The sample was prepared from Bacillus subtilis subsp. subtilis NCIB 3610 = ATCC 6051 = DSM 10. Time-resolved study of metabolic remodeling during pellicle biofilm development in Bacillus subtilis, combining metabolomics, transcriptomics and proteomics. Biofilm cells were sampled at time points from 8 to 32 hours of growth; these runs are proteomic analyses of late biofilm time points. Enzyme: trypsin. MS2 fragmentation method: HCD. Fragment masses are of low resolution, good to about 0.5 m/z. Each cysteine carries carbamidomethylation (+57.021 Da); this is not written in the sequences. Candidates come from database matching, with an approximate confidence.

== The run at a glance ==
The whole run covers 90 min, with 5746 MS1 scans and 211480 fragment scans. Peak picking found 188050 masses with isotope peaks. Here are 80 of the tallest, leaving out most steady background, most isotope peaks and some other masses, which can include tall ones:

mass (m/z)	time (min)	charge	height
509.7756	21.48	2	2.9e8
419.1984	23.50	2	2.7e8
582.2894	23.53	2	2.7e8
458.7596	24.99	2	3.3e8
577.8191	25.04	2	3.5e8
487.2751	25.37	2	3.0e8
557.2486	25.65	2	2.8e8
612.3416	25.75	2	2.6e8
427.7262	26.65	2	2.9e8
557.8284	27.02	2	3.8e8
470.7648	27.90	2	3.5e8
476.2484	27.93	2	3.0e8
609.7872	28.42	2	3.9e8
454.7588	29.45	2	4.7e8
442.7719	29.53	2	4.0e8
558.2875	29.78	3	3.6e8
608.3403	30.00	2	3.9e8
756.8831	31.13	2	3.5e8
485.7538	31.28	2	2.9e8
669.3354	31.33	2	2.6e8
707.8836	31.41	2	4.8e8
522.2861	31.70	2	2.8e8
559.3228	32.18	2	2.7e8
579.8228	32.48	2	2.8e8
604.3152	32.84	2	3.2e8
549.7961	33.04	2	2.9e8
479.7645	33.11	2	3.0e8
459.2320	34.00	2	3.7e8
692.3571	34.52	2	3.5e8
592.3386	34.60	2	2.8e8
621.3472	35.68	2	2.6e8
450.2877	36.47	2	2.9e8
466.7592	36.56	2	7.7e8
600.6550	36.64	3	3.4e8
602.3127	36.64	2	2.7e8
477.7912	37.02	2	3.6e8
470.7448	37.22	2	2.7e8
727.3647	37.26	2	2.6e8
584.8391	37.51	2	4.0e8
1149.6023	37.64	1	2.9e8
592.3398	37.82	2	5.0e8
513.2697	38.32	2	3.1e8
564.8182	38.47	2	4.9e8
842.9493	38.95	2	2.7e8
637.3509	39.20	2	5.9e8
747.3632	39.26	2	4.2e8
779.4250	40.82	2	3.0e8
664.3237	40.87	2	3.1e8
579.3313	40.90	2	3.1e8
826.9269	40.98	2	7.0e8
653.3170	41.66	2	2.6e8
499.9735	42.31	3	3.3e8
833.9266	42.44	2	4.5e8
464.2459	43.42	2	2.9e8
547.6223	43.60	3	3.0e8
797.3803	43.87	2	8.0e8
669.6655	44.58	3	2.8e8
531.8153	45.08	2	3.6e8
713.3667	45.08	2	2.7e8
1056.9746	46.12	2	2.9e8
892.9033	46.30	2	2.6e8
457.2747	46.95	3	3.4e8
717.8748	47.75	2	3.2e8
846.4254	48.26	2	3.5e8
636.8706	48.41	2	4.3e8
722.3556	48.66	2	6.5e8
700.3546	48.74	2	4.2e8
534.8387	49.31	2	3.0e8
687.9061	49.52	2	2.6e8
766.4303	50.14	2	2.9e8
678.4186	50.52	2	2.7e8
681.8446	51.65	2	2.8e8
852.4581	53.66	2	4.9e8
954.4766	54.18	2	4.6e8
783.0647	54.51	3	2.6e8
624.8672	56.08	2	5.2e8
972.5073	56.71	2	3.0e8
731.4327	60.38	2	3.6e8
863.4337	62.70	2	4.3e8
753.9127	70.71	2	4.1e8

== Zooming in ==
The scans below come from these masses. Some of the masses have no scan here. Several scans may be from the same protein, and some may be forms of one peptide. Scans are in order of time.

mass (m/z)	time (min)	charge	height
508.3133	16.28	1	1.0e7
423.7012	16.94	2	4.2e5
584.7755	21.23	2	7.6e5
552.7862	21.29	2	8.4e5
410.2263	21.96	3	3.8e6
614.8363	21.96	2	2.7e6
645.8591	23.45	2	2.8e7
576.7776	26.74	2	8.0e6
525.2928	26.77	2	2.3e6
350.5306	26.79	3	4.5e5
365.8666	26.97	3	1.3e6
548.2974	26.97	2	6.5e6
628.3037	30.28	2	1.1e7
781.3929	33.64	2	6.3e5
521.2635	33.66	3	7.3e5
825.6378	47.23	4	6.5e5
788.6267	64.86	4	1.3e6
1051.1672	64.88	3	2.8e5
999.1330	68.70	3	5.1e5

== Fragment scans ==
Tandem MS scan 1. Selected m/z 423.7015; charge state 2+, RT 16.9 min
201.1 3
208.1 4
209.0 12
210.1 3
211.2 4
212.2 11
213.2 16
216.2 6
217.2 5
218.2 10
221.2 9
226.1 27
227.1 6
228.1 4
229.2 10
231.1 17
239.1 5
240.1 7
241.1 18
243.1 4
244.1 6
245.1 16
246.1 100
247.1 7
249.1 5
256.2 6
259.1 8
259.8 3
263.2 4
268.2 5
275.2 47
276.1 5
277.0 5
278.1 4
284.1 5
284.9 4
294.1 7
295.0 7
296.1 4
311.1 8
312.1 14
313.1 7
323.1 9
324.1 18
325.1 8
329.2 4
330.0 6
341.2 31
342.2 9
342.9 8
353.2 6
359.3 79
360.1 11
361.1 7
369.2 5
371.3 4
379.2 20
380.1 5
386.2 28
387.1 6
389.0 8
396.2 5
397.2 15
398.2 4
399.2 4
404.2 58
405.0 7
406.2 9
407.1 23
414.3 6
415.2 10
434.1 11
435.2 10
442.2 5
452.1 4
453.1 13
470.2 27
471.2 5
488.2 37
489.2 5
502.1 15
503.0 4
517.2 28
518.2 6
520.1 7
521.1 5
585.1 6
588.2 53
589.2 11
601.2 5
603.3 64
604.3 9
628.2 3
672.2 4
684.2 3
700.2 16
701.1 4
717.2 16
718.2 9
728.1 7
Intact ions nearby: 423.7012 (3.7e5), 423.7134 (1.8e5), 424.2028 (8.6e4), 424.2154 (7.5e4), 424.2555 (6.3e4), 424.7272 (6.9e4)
Top hit: ENDELAR
Certainty: 99%
Identified fragments: 216.2 [a2], 226.1 [b2-H2O], 244.1 [b2], 246.1 [y2], 341.2 [y3-H2O], 359.3 [y3], 360.1 [y3 isotope], 470.2 [b4-H2O or y4-H2O], 488.2 [y4], 489.2 [y4 isotope], 601.2 [b5], 603.3 [y5], 604.3 [y5 isotope], 672.2 [b6], 717.2 [y6], 718.2 [y6 isotope]

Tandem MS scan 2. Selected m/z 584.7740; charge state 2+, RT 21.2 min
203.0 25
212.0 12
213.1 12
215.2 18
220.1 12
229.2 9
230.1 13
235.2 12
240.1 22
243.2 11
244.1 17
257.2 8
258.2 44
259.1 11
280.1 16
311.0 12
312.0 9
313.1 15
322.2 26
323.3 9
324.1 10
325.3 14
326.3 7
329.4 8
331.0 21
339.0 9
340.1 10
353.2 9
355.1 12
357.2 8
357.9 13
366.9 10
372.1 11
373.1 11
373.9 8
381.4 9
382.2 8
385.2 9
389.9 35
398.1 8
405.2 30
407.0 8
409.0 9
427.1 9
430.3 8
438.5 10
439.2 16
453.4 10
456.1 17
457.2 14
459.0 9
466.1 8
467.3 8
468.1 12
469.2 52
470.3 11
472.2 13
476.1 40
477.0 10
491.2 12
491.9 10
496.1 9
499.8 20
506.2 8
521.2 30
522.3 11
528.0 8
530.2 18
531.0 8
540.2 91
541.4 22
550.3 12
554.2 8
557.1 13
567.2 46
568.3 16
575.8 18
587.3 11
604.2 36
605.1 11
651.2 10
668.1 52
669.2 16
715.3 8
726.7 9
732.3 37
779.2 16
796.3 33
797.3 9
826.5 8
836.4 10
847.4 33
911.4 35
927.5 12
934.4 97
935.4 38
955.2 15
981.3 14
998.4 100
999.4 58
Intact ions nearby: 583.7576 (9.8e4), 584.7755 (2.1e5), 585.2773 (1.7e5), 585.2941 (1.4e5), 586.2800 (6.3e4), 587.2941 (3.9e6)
Top hit: AVSDQQAFM(ox)R
Certainty: 99%
Identified fragments: 230.1 [a3], 240.1 [b3-H2O], 258.2 [b3], 322.2 [y2], 355.1 [b4-H2O], 373.1 [b4], 469.2 [y3], 470.3 [y3 isotope], 499.8 [y8 2+], 540.2 [y4], 575.8 [precursor-H2O 2+], 668.1 [y5], 669.2 [y5 isotope], 796.3 [y6], 797.3 [y6 isotope], 847.4 [b8], 911.4 [y7], 981.3 [y8-NH3], 998.4 [y8], 999.4 [y8 isotope]

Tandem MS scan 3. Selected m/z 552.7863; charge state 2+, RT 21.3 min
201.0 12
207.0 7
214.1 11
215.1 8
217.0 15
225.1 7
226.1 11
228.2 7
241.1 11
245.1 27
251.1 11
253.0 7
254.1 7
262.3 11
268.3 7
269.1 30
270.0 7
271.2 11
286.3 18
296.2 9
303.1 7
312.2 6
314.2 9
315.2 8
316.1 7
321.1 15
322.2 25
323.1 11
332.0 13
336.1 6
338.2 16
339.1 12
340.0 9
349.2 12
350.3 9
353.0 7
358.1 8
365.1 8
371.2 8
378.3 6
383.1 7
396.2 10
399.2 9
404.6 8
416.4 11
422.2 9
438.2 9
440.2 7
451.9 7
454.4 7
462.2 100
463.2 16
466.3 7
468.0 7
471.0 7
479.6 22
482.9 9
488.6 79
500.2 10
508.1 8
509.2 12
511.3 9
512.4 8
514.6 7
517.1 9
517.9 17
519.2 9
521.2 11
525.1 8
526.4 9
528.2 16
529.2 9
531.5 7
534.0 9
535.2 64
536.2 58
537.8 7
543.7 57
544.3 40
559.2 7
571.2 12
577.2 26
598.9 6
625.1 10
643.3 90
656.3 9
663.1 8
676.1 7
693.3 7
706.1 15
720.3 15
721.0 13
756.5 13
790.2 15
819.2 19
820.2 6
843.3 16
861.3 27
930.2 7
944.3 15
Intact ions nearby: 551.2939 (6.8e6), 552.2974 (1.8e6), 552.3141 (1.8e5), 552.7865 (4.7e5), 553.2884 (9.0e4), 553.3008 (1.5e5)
Top hit: ERLEDLSSR
Certainty: 99%
Identified fragments: 245.1 [y2-NH3], 269.1 [b2-NH3], 349.2 [y3], 371.2 [a3], 399.2 [b3], 462.2 [y4], 463.2 [y4 isotope], 488.6 [y8 2+], 511.3 [b4-NH3], 528.2 [b4], 543.7 [precursor-H2O 2+], 559.2 [y5-H2O], 577.2 [y5], 625.1 [b5-H2O], 643.3 [b5], 706.1 [y6], 756.5 [b6], 819.2 [y7], 820.2 [y7 isotope], 843.3 [b7]

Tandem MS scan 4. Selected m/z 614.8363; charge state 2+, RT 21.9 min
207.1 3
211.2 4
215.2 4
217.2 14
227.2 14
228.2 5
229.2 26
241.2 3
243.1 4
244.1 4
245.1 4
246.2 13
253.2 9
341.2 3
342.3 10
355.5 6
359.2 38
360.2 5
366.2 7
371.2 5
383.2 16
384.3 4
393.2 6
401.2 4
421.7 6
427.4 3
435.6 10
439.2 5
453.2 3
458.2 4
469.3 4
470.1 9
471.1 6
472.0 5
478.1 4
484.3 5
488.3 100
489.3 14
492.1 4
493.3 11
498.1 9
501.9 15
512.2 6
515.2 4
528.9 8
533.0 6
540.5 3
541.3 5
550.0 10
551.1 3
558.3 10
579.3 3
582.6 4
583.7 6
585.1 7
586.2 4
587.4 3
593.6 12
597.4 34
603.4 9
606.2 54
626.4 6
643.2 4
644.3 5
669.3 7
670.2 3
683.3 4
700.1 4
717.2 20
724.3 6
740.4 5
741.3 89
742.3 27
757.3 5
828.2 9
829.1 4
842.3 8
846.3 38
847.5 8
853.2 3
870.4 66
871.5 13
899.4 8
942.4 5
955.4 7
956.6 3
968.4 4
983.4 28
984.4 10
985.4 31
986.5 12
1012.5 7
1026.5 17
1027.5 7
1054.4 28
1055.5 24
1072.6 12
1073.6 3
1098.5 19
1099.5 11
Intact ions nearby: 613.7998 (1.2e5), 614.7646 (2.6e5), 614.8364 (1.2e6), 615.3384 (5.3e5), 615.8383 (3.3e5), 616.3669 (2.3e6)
Relative to scan 1, the neutral mass is about 382.27 Da heavier. Recurring here: that scan's y2, y3, y4, y5 and y6. Moved by the same mass: scan 1's b2 to 626.4 (b5 here), b5 to 983.4 (b8 here), b6 to 1054.4 (b9 here).
Top hit: ILRENDELAR
Certainty: 99%
Identified fragments: 227.2 [b2], 246.2 [y2], 341.2 [y3-H2O], 359.2 [y3], 360.2 [y3 isotope], 366.2 [b3-NH3], 383.2 [b3], 384.3 [b3 isotope], 435.6 [b7 2+], 484.3 [a4], 488.3 [y4], 489.3 [y4 isotope], 501.9 [y8 2+], 512.2 [b4], 558.3 [y9 2+], 603.4 [y5], 606.2 [precursor-H2O 2+], 626.4 [b5], 717.2 [y6], 724.3 [b6-NH3], 741.3 [b6], 742.3 [b6 isotope], 846.3 [y7], 847.5 [y7 isotope], 870.4 [b7], 871.5 [b7 isotope], 983.4 [b8], 984.4 [b8 isotope], 985.4 [y8-NH3], 986.5 [y8-NH3 isotope], 1026.5 [a9], 1054.4 [b9], 1098.5 [y9-NH3], 1099.5 [y9-NH3 isotope]

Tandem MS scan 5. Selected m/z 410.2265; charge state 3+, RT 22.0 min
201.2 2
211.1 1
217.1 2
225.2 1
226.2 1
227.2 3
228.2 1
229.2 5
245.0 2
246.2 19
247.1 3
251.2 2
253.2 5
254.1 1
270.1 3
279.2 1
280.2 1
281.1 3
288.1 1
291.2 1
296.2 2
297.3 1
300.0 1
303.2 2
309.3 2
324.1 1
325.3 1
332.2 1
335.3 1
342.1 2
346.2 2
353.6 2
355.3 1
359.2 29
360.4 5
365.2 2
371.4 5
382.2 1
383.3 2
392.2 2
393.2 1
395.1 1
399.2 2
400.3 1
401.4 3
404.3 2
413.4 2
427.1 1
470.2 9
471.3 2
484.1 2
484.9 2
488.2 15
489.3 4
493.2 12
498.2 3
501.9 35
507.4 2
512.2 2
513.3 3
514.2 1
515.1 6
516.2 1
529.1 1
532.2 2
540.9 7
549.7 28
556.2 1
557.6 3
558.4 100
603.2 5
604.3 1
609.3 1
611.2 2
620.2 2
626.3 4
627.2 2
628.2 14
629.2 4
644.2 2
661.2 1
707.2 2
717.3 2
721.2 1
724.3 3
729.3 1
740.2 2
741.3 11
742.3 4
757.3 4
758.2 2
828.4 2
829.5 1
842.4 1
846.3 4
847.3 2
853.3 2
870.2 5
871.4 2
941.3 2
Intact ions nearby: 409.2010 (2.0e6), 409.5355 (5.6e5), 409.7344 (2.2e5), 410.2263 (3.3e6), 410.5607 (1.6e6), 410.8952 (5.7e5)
Same neutral mass as scan 4, in a different charge state and at about the same time. The peaks in common include that scan's b6, y2, y3, y4, y5, y7, y8 2+ and y9 2+.
Top hit: ILRENDELAR
Certainty: 99%
Identified fragments: 227.2 [b2], 246.2 [y2], 342.1 [y3-NH3], 359.2 [y3], 371.4 [b6 2+], 383.3 [b3], 470.2 [y4-H2O], 471.3 [y4-H2O isotope], 488.2 [y4], 489.3 [y4 isotope], 493.2 [y8-NH3 2+ or y8-H2O 2+], 501.9 [y8 2+], 512.2 [b4], 549.7 [y9-NH3 2+ or y9-H2O 2+], 558.4 [y9 2+], 603.2 [y5], 604.3 [y5 isotope], 626.3 [b5], 627.2 [b5 isotope], 724.3 [b6-NH3], 741.3 [b6], 742.3 [b6 isotope], 846.3 [y7], 847.3 [y7 isotope]

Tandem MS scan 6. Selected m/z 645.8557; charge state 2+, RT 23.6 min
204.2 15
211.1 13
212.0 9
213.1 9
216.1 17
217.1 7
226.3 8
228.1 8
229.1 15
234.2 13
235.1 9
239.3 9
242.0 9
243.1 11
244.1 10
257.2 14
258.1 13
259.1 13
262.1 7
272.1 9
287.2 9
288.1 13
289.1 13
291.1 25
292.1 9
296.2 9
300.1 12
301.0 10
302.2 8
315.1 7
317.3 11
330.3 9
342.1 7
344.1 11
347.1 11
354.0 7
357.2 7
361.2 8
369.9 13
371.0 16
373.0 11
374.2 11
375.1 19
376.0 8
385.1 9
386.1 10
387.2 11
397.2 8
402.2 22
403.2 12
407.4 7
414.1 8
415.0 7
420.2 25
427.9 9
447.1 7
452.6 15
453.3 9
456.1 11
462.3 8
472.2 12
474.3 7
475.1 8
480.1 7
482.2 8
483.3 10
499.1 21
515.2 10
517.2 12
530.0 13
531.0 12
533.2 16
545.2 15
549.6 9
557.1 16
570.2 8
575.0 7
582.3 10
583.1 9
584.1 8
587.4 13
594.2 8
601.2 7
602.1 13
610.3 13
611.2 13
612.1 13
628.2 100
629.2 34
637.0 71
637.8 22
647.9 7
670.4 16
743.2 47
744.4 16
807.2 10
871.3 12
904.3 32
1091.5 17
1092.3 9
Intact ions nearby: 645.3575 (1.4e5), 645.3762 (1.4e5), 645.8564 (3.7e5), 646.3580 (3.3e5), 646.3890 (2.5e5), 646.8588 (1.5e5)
Top hit: QAGYKPIIESGK
Certainty: 99%
Identified fragments: 204.2 [y2], 229.1 [a3], 257.2 [b3], 291.1 [y3], 402.2 [b4-H2O or y4-H2O], 420.2 [y4 or b4], 533.2 [y5], 637.0 [precursor-H2O 2+], 743.2 [y7], 744.4 [y7 isotope], 871.3 [y8 or b8], 1091.5 [y10], 1092.3 [y10 isotope]

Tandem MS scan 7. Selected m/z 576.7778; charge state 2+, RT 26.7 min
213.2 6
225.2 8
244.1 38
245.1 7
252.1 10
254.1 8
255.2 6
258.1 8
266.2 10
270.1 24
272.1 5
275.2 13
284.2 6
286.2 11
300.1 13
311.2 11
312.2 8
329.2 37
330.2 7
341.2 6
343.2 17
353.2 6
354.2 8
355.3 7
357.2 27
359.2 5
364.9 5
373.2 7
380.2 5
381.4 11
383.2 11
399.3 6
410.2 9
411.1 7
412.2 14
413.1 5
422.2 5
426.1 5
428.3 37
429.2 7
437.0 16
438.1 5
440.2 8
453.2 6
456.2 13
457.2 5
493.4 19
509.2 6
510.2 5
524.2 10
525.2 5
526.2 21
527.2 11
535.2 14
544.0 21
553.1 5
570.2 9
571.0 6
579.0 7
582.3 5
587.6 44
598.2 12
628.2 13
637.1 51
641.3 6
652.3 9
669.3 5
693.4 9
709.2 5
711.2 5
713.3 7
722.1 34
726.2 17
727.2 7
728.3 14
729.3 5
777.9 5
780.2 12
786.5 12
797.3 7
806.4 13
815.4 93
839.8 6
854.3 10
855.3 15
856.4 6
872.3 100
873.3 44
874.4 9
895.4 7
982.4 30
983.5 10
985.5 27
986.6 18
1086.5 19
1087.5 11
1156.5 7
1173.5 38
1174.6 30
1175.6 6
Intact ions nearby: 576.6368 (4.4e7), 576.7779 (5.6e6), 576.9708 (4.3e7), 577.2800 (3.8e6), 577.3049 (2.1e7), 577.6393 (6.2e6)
Relative to scan 2, this peptide measures about 15.99 Da lighter. Shared peaks include that scan's b3 and b4. Shifted by that mass: scan 2's y3 to 453.2, y4 to 524.2, y5 to 652.3, y6 to 780.2, y7 to 895.4.
Top hit: AVSDQQAFMR
Certainty: 90%
Identified fragments: 258.1 [b3], 373.2 [b4], 453.2 [y3], 524.2 [y4], 652.3 [y5], 780.2 [y6], 895.4 [y7], 982.4 [y8], 983.5 [y8 isotope]

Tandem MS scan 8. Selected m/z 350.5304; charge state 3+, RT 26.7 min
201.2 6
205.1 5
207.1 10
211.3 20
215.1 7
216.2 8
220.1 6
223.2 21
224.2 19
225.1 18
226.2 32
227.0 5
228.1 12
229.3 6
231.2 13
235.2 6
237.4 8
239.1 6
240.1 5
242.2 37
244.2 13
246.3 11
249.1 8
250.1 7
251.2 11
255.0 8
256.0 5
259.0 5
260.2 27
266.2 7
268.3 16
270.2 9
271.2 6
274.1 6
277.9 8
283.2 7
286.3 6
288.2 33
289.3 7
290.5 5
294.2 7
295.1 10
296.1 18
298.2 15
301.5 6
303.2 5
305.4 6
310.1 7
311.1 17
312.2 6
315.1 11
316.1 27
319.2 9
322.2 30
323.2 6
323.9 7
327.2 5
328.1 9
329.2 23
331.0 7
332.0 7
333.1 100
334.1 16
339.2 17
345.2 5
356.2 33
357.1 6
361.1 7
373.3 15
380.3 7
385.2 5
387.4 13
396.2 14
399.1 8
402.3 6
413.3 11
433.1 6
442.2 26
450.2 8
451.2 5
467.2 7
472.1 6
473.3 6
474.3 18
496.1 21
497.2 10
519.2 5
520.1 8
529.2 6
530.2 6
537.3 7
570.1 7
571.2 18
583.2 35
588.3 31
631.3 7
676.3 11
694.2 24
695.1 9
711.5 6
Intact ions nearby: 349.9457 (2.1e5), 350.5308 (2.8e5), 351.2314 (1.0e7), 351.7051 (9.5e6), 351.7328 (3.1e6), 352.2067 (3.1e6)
Top hit: KLPQSYWK
Certainty: 90%
Identified fragments: 242.2 [b2], 315.1 [y2-H2O], 316.1 [y2-NH3], 322.2 [b3-NH3], 333.1 [y2], 339.2 [b3], 356.2 [y5 2+], 467.2 [b4], 496.1 [y3], 497.2 [y3 isotope], 583.2 [y4]

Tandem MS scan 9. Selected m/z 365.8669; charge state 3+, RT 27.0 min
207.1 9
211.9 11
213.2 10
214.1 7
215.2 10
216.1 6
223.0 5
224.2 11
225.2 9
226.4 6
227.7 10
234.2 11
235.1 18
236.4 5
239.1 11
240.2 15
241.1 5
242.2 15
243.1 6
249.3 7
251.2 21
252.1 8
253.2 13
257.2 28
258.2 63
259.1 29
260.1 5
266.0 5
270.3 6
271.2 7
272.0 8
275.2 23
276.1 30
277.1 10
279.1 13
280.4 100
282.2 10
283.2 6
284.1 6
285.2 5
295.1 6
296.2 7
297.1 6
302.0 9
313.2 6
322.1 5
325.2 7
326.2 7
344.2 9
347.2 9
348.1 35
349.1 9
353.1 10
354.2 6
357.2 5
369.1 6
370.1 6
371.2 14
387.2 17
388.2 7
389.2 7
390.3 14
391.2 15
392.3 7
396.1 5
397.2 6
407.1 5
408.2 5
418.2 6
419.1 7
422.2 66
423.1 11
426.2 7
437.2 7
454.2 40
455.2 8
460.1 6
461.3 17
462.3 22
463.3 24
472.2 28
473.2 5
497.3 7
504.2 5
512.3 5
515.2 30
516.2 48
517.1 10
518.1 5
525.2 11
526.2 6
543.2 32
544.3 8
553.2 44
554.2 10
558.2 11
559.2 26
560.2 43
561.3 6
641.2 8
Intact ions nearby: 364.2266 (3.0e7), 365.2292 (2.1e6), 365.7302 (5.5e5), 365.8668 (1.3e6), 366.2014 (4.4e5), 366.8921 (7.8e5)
Top hit: KLETAMFQK
Certainty: 95%
Identified fragments: 242.2 [b2], 257.2 [y2-H2O], 275.2 [y2], 353.1 [b3-H2O], 371.2 [b3], 422.2 [y3], 423.1 [y3 isotope], 472.2 [b4], 473.2 [b4 isotope], 543.2 [b5], 544.3 [b5 isotope], 553.2 [y4], 554.2 [y4 isotope]

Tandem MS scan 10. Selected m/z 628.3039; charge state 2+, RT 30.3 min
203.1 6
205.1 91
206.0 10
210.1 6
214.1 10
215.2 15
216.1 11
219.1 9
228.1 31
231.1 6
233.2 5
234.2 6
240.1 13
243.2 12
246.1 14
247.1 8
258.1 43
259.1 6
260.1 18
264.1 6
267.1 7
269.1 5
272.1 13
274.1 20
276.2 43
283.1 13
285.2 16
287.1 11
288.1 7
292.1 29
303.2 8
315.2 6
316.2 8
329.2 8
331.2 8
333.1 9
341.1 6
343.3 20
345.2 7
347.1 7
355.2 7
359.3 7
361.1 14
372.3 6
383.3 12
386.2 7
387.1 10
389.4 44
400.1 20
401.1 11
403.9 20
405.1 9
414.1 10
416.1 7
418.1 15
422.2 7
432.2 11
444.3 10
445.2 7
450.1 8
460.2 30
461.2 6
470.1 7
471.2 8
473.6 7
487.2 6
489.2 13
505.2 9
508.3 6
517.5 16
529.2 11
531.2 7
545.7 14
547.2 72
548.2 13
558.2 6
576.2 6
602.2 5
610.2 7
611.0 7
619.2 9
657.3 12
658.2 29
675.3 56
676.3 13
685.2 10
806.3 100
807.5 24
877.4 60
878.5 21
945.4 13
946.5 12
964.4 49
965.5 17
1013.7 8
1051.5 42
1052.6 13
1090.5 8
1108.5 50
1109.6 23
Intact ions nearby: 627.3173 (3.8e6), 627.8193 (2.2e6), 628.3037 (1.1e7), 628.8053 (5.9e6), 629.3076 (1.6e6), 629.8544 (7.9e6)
Top hit: FGSSAMQSAIEK
Certainty: 99%
Identified fragments: 205.1 [b2], 258.1 [y2-H2O], 264.1 [a3], 274.1 [b3-H2O], 276.2 [y2], 292.1 [b3], 361.1 [b4-H2O], 372.3 [y3-NH3], 389.4 [y3], 403.9 [y7 2+], 422.2 [a5], 432.2 [b5-H2O], 450.1 [b5], 460.2 [y4], 461.2 [y4 isotope], 547.2 [y5], 548.2 [y5 isotope], 619.2 [precursor-H2O 2+], 675.3 [y6], 676.3 [y6 isotope], 806.3 [y7], 807.5 [y7 isotope], 877.4 [y8], 878.5 [y8 isotope], 964.4 [y9], 965.5 [y9 isotope], 1051.5 [y10], 1052.6 [y10 isotope], 1090.5 [y11-H2O], 1108.5 [y11], 1109.6 [y11 isotope]

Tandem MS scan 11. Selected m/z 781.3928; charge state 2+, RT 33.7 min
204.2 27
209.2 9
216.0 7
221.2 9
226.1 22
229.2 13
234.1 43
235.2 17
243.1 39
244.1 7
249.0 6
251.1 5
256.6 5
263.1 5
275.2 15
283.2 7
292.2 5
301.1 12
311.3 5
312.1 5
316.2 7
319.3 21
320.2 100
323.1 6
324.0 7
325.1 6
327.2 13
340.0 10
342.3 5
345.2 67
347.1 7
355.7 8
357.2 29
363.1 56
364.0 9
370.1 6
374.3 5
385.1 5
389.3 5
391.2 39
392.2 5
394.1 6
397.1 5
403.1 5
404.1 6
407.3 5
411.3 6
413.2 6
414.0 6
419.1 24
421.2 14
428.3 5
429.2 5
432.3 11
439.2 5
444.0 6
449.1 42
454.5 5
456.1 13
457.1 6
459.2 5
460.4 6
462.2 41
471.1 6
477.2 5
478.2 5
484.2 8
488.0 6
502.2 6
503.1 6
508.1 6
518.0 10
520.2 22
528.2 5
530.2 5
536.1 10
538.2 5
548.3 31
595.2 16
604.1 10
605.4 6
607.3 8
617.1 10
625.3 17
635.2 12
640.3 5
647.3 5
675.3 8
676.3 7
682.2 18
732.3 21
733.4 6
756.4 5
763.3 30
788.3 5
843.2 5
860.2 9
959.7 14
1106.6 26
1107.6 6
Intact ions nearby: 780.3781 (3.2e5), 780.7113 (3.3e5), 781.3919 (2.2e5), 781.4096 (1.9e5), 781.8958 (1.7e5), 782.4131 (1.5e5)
Top hit: NQNVFVQHYIDGK
Certainty: 99%
Identified fragments: 204.2 [y2], 226.1 [b2-NH3], 243.1 [b2], 301.1 [y3-H2O], 319.3 [y3], 340.0 [b3-NH3], 357.2 [b3], 428.3 [a4], 432.3 [y4], 439.2 [b4-NH3], 456.1 [b4], 595.2 [y5], 732.3 [y6], 733.4 [y6 isotope], 959.7 [y8], 1106.6 [y9], 1107.6 [y9 isotope]

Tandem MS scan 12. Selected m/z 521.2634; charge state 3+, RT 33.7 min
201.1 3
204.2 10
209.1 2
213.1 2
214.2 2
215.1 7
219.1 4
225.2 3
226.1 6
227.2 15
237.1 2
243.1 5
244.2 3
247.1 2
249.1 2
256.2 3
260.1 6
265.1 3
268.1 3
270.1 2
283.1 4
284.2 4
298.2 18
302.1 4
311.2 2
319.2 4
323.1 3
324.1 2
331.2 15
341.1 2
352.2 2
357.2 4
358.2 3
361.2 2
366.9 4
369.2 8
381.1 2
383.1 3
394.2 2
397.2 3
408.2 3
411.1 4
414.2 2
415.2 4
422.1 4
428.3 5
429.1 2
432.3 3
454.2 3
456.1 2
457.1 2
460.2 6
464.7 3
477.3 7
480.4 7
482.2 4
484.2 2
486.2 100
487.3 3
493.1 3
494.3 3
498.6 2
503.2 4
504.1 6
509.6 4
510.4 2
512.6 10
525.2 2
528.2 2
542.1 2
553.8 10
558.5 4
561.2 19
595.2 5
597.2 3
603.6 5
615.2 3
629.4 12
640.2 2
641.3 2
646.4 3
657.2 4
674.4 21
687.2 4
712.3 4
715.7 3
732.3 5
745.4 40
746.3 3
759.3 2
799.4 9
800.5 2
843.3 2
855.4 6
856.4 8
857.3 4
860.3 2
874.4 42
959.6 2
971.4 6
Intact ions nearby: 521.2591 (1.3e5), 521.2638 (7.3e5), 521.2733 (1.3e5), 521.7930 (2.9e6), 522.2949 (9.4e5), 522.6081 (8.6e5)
Same neutral mass as scan 11, in a different charge state and at about the same time. Shared peaks include that scan's b2, b3, b4, y2, y3 and y4.
Top hit: NQNVFVQHYIDGK
Certainty: 99%
Identified fragments: 204.2 [y2], 243.1 [b2], 298.2 [y5 2+], 319.2 [y3], 357.2 [b3], 432.3 [y4], 456.1 [b4], 553.8 [y9 2+]

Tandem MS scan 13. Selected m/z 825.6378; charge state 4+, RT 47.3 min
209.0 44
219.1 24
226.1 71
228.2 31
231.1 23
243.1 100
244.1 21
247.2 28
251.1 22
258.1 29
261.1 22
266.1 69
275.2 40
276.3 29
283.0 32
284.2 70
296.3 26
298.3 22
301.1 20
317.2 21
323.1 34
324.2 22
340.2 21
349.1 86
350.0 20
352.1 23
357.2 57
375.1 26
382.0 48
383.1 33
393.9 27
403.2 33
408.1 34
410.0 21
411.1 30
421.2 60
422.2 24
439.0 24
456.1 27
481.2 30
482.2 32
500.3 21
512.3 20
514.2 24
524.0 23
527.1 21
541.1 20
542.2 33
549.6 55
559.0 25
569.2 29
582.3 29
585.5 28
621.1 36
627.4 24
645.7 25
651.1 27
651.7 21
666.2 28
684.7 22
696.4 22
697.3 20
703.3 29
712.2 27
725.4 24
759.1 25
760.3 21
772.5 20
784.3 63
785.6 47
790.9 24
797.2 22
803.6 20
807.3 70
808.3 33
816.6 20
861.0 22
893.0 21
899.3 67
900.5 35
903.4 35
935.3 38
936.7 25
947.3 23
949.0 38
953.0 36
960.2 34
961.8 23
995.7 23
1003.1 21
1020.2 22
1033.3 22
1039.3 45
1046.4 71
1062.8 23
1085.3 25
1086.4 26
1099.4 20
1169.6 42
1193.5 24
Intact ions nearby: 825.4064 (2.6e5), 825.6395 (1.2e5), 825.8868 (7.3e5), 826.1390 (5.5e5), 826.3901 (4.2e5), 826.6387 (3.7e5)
Against scan 11, the neutral mass is about 1737.75 Da heavier. Recurring here: that scan's b2, b3 and b4.
Top hit: NQNVFVQHYIDGKEEMSSFFDYSIHHK
Certainty: 99%
Identified fragments: 243.1 [b2], 266.1 [y2-H2O], 284.2 [y2], 357.2 [b3], 403.2 [y3-H2O], 421.2 [y3], 422.2 [y3 isotope], 456.1 [b4], 621.1 [y5], 772.5 [b13 2+], 784.3 [y6], 899.3 [y7], 949.0 [y23 3+], 1046.4 [y8], 1193.5 [y9]

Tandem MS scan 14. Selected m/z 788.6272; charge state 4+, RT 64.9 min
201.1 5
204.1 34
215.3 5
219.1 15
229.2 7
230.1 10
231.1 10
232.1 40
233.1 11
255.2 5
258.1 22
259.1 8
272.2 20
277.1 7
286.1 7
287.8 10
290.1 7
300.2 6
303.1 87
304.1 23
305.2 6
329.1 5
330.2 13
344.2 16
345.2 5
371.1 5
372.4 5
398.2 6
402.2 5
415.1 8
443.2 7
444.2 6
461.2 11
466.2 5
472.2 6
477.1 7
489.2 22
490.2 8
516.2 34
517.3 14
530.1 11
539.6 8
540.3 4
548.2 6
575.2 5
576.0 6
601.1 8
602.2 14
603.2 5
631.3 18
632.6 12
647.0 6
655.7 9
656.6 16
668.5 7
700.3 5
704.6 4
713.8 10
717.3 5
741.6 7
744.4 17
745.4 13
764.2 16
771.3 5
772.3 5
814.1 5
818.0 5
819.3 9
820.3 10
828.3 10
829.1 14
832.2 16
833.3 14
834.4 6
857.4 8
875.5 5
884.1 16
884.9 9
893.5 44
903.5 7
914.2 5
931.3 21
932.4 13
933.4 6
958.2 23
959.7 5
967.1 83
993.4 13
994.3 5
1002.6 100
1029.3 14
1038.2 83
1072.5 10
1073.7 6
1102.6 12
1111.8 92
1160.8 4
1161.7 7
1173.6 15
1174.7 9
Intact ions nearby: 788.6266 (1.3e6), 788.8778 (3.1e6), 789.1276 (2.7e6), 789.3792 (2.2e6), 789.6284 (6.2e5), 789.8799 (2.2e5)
Top hit: CAAWIDDVFAAFEETDHTNTLLDNVKR
Certainty: 99%
Identified fragments: 204.1 [a2], 232.1 [b2], 286.1 [y2-NH3], 303.1 [y2], 402.2 [y3], 461.2 [a4], 489.2 [b4], 490.2 [b4 isotope], 516.2 [y4], 517.3 [y4 isotope], 602.2 [b5], 603.2 [b5 isotope], 631.3 [y5], 717.3 [b6], 744.4 [y6], 764.2 [y13 2+], 819.3 [y14-H2O 2+], 828.3 [y14 2+], 832.2 [b7], 857.4 [y7], 931.3 [b8], 932.4 [b8 isotope], 1072.5 [y9], 1073.7 [y9 isotope], 1173.6 [y10], 1174.7 [y10 isotope]

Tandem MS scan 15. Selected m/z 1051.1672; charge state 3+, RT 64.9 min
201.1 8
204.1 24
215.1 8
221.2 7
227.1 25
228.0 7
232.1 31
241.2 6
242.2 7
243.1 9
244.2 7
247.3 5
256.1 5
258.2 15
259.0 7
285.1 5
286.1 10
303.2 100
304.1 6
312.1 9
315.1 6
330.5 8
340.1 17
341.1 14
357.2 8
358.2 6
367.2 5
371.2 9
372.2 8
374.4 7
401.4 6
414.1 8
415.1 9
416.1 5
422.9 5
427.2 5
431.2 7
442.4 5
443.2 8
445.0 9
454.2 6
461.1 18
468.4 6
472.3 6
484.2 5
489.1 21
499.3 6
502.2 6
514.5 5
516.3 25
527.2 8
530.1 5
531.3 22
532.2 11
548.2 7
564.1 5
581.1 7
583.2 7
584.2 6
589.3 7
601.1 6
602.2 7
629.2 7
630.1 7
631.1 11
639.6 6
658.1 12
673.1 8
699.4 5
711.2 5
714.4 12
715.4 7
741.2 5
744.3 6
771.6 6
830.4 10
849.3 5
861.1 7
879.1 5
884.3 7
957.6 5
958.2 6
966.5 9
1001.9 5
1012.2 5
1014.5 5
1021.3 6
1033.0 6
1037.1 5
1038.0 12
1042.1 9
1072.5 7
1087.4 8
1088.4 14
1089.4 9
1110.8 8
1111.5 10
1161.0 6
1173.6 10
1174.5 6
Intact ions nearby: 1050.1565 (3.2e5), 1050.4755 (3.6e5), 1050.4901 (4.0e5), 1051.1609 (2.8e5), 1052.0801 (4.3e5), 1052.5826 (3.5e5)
The same neutral mass as scan 14, in a different charge state and at about the same time. Shared peaks include that scan's b2, b4, b5, y4, y5, y6, y9 and y10.
Top hit: CAAWIDDVFAAFEETDHTNTLLDNVKR
Certainty: 98%
Identified fragments: 204.1 [a2], 232.1 [b2], 286.1 [y2-NH3 or b3-NH3], 303.2 [y2 or b3], 461.1 [a4], 489.1 [b4], 516.3 [y4], 602.2 [b5], 631.1 [y5], 744.3 [y6], 966.5 [y16 2+], 1038.0 [y18 2+], 1072.5 [y9], 1088.4 [b19-H2O 2+], 1111.5 [y19 2+], 1173.6 [y10], 1174.5 [y10 isotope]

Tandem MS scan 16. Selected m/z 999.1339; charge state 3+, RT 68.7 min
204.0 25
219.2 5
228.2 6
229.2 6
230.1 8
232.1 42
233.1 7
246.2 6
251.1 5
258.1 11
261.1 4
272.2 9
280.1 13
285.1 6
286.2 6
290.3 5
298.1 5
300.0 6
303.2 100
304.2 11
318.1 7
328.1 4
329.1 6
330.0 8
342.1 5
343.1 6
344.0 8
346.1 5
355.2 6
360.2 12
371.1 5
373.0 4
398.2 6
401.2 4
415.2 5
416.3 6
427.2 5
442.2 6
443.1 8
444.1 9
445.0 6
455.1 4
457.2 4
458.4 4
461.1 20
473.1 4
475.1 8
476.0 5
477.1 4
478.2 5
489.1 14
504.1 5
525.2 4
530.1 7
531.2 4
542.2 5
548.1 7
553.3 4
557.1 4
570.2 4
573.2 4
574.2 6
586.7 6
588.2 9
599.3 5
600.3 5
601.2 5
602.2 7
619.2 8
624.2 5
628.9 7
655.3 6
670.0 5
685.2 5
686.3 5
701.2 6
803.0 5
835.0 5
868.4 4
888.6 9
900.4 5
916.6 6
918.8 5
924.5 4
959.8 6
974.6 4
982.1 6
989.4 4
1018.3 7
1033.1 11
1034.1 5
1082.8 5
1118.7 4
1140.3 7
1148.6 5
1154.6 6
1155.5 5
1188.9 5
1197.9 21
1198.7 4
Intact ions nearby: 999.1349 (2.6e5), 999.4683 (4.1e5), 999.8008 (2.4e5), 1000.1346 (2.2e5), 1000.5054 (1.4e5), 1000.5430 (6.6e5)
Relative to scan 14, this peptide measures about 156.10 Da lighter. Shared peaks include that scan's b2, b4 and b5. Shifted by that mass: scan 14's y3 to 246.2 (y2 here), y4 to 360.2 (y3 here), y5 to 475.1 (y4 here), y6 to 588.2 (y5 here), y9 to 916.6 (y8 here).
Top hit: CAAWIDDVFAAFEETDHTNTLLDNVK
Certainty: 99%
Identified fragments: 204.0 [a2], 232.1 [b2], 246.2 [y2], 303.2 [b3], 360.2 [y3], 461.1 [a4], 475.1 [y4], 489.1 [b4], 588.2 [y5], 602.2 [b5], 888.6 [y15 2+], 916.6 [y8], 1033.1 [y18 2+], 1154.6 [y10], 1155.5 [y10 isotope], 1197.9 [y21 2+]

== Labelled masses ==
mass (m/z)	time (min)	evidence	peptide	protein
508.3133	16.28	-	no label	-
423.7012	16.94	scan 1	ENDELAR	bshC
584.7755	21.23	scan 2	AVSDQQAFM(ox)R	bshC
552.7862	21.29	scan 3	ERLEDLSSR	bshC
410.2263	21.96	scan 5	ILRENDELAR	bshC
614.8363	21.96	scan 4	ILRENDELAR	bshC
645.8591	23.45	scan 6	QAGYKPIIESGK	bshC
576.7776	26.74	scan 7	AVSDQQAFMR	bshC
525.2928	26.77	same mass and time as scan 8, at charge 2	KLPQSYWK	bshC
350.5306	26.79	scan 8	KLPQSYWK	bshC
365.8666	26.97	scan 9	KLETAMFQK	bshC
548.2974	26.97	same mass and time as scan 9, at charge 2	KLETAMFQK	bshC
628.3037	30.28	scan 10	FGSSAMQSAIEK	bshC
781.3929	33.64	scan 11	NQNVFVQHYIDGK	bshC
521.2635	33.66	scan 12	NQNVFVQHYIDGK	bshC
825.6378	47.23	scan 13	NQNVFVQHYIDGKEEMSSFFDYSIHHK	bshC
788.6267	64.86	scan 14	CAAWIDDVFAAFEETDHTNTLLDNVKR	bshC
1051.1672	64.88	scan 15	CAAWIDDVFAAFEETDHTNTLLDNVKR	bshC
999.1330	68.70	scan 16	CAAWIDDVFAAFEETDHTNTLLDNVK	bshC

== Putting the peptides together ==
- Scans 1, 2, 3, 4, 5, 6, 7, 8, 9, 10, 11, 12, 13, 14, 15 and 16: 12 peptides of Putative cysteine ligase BshC (bshC, P55342). These scans cover residues 10-36, 41-49, 67-78, 155-162, 176-202 and 239-279 of its 539 residues.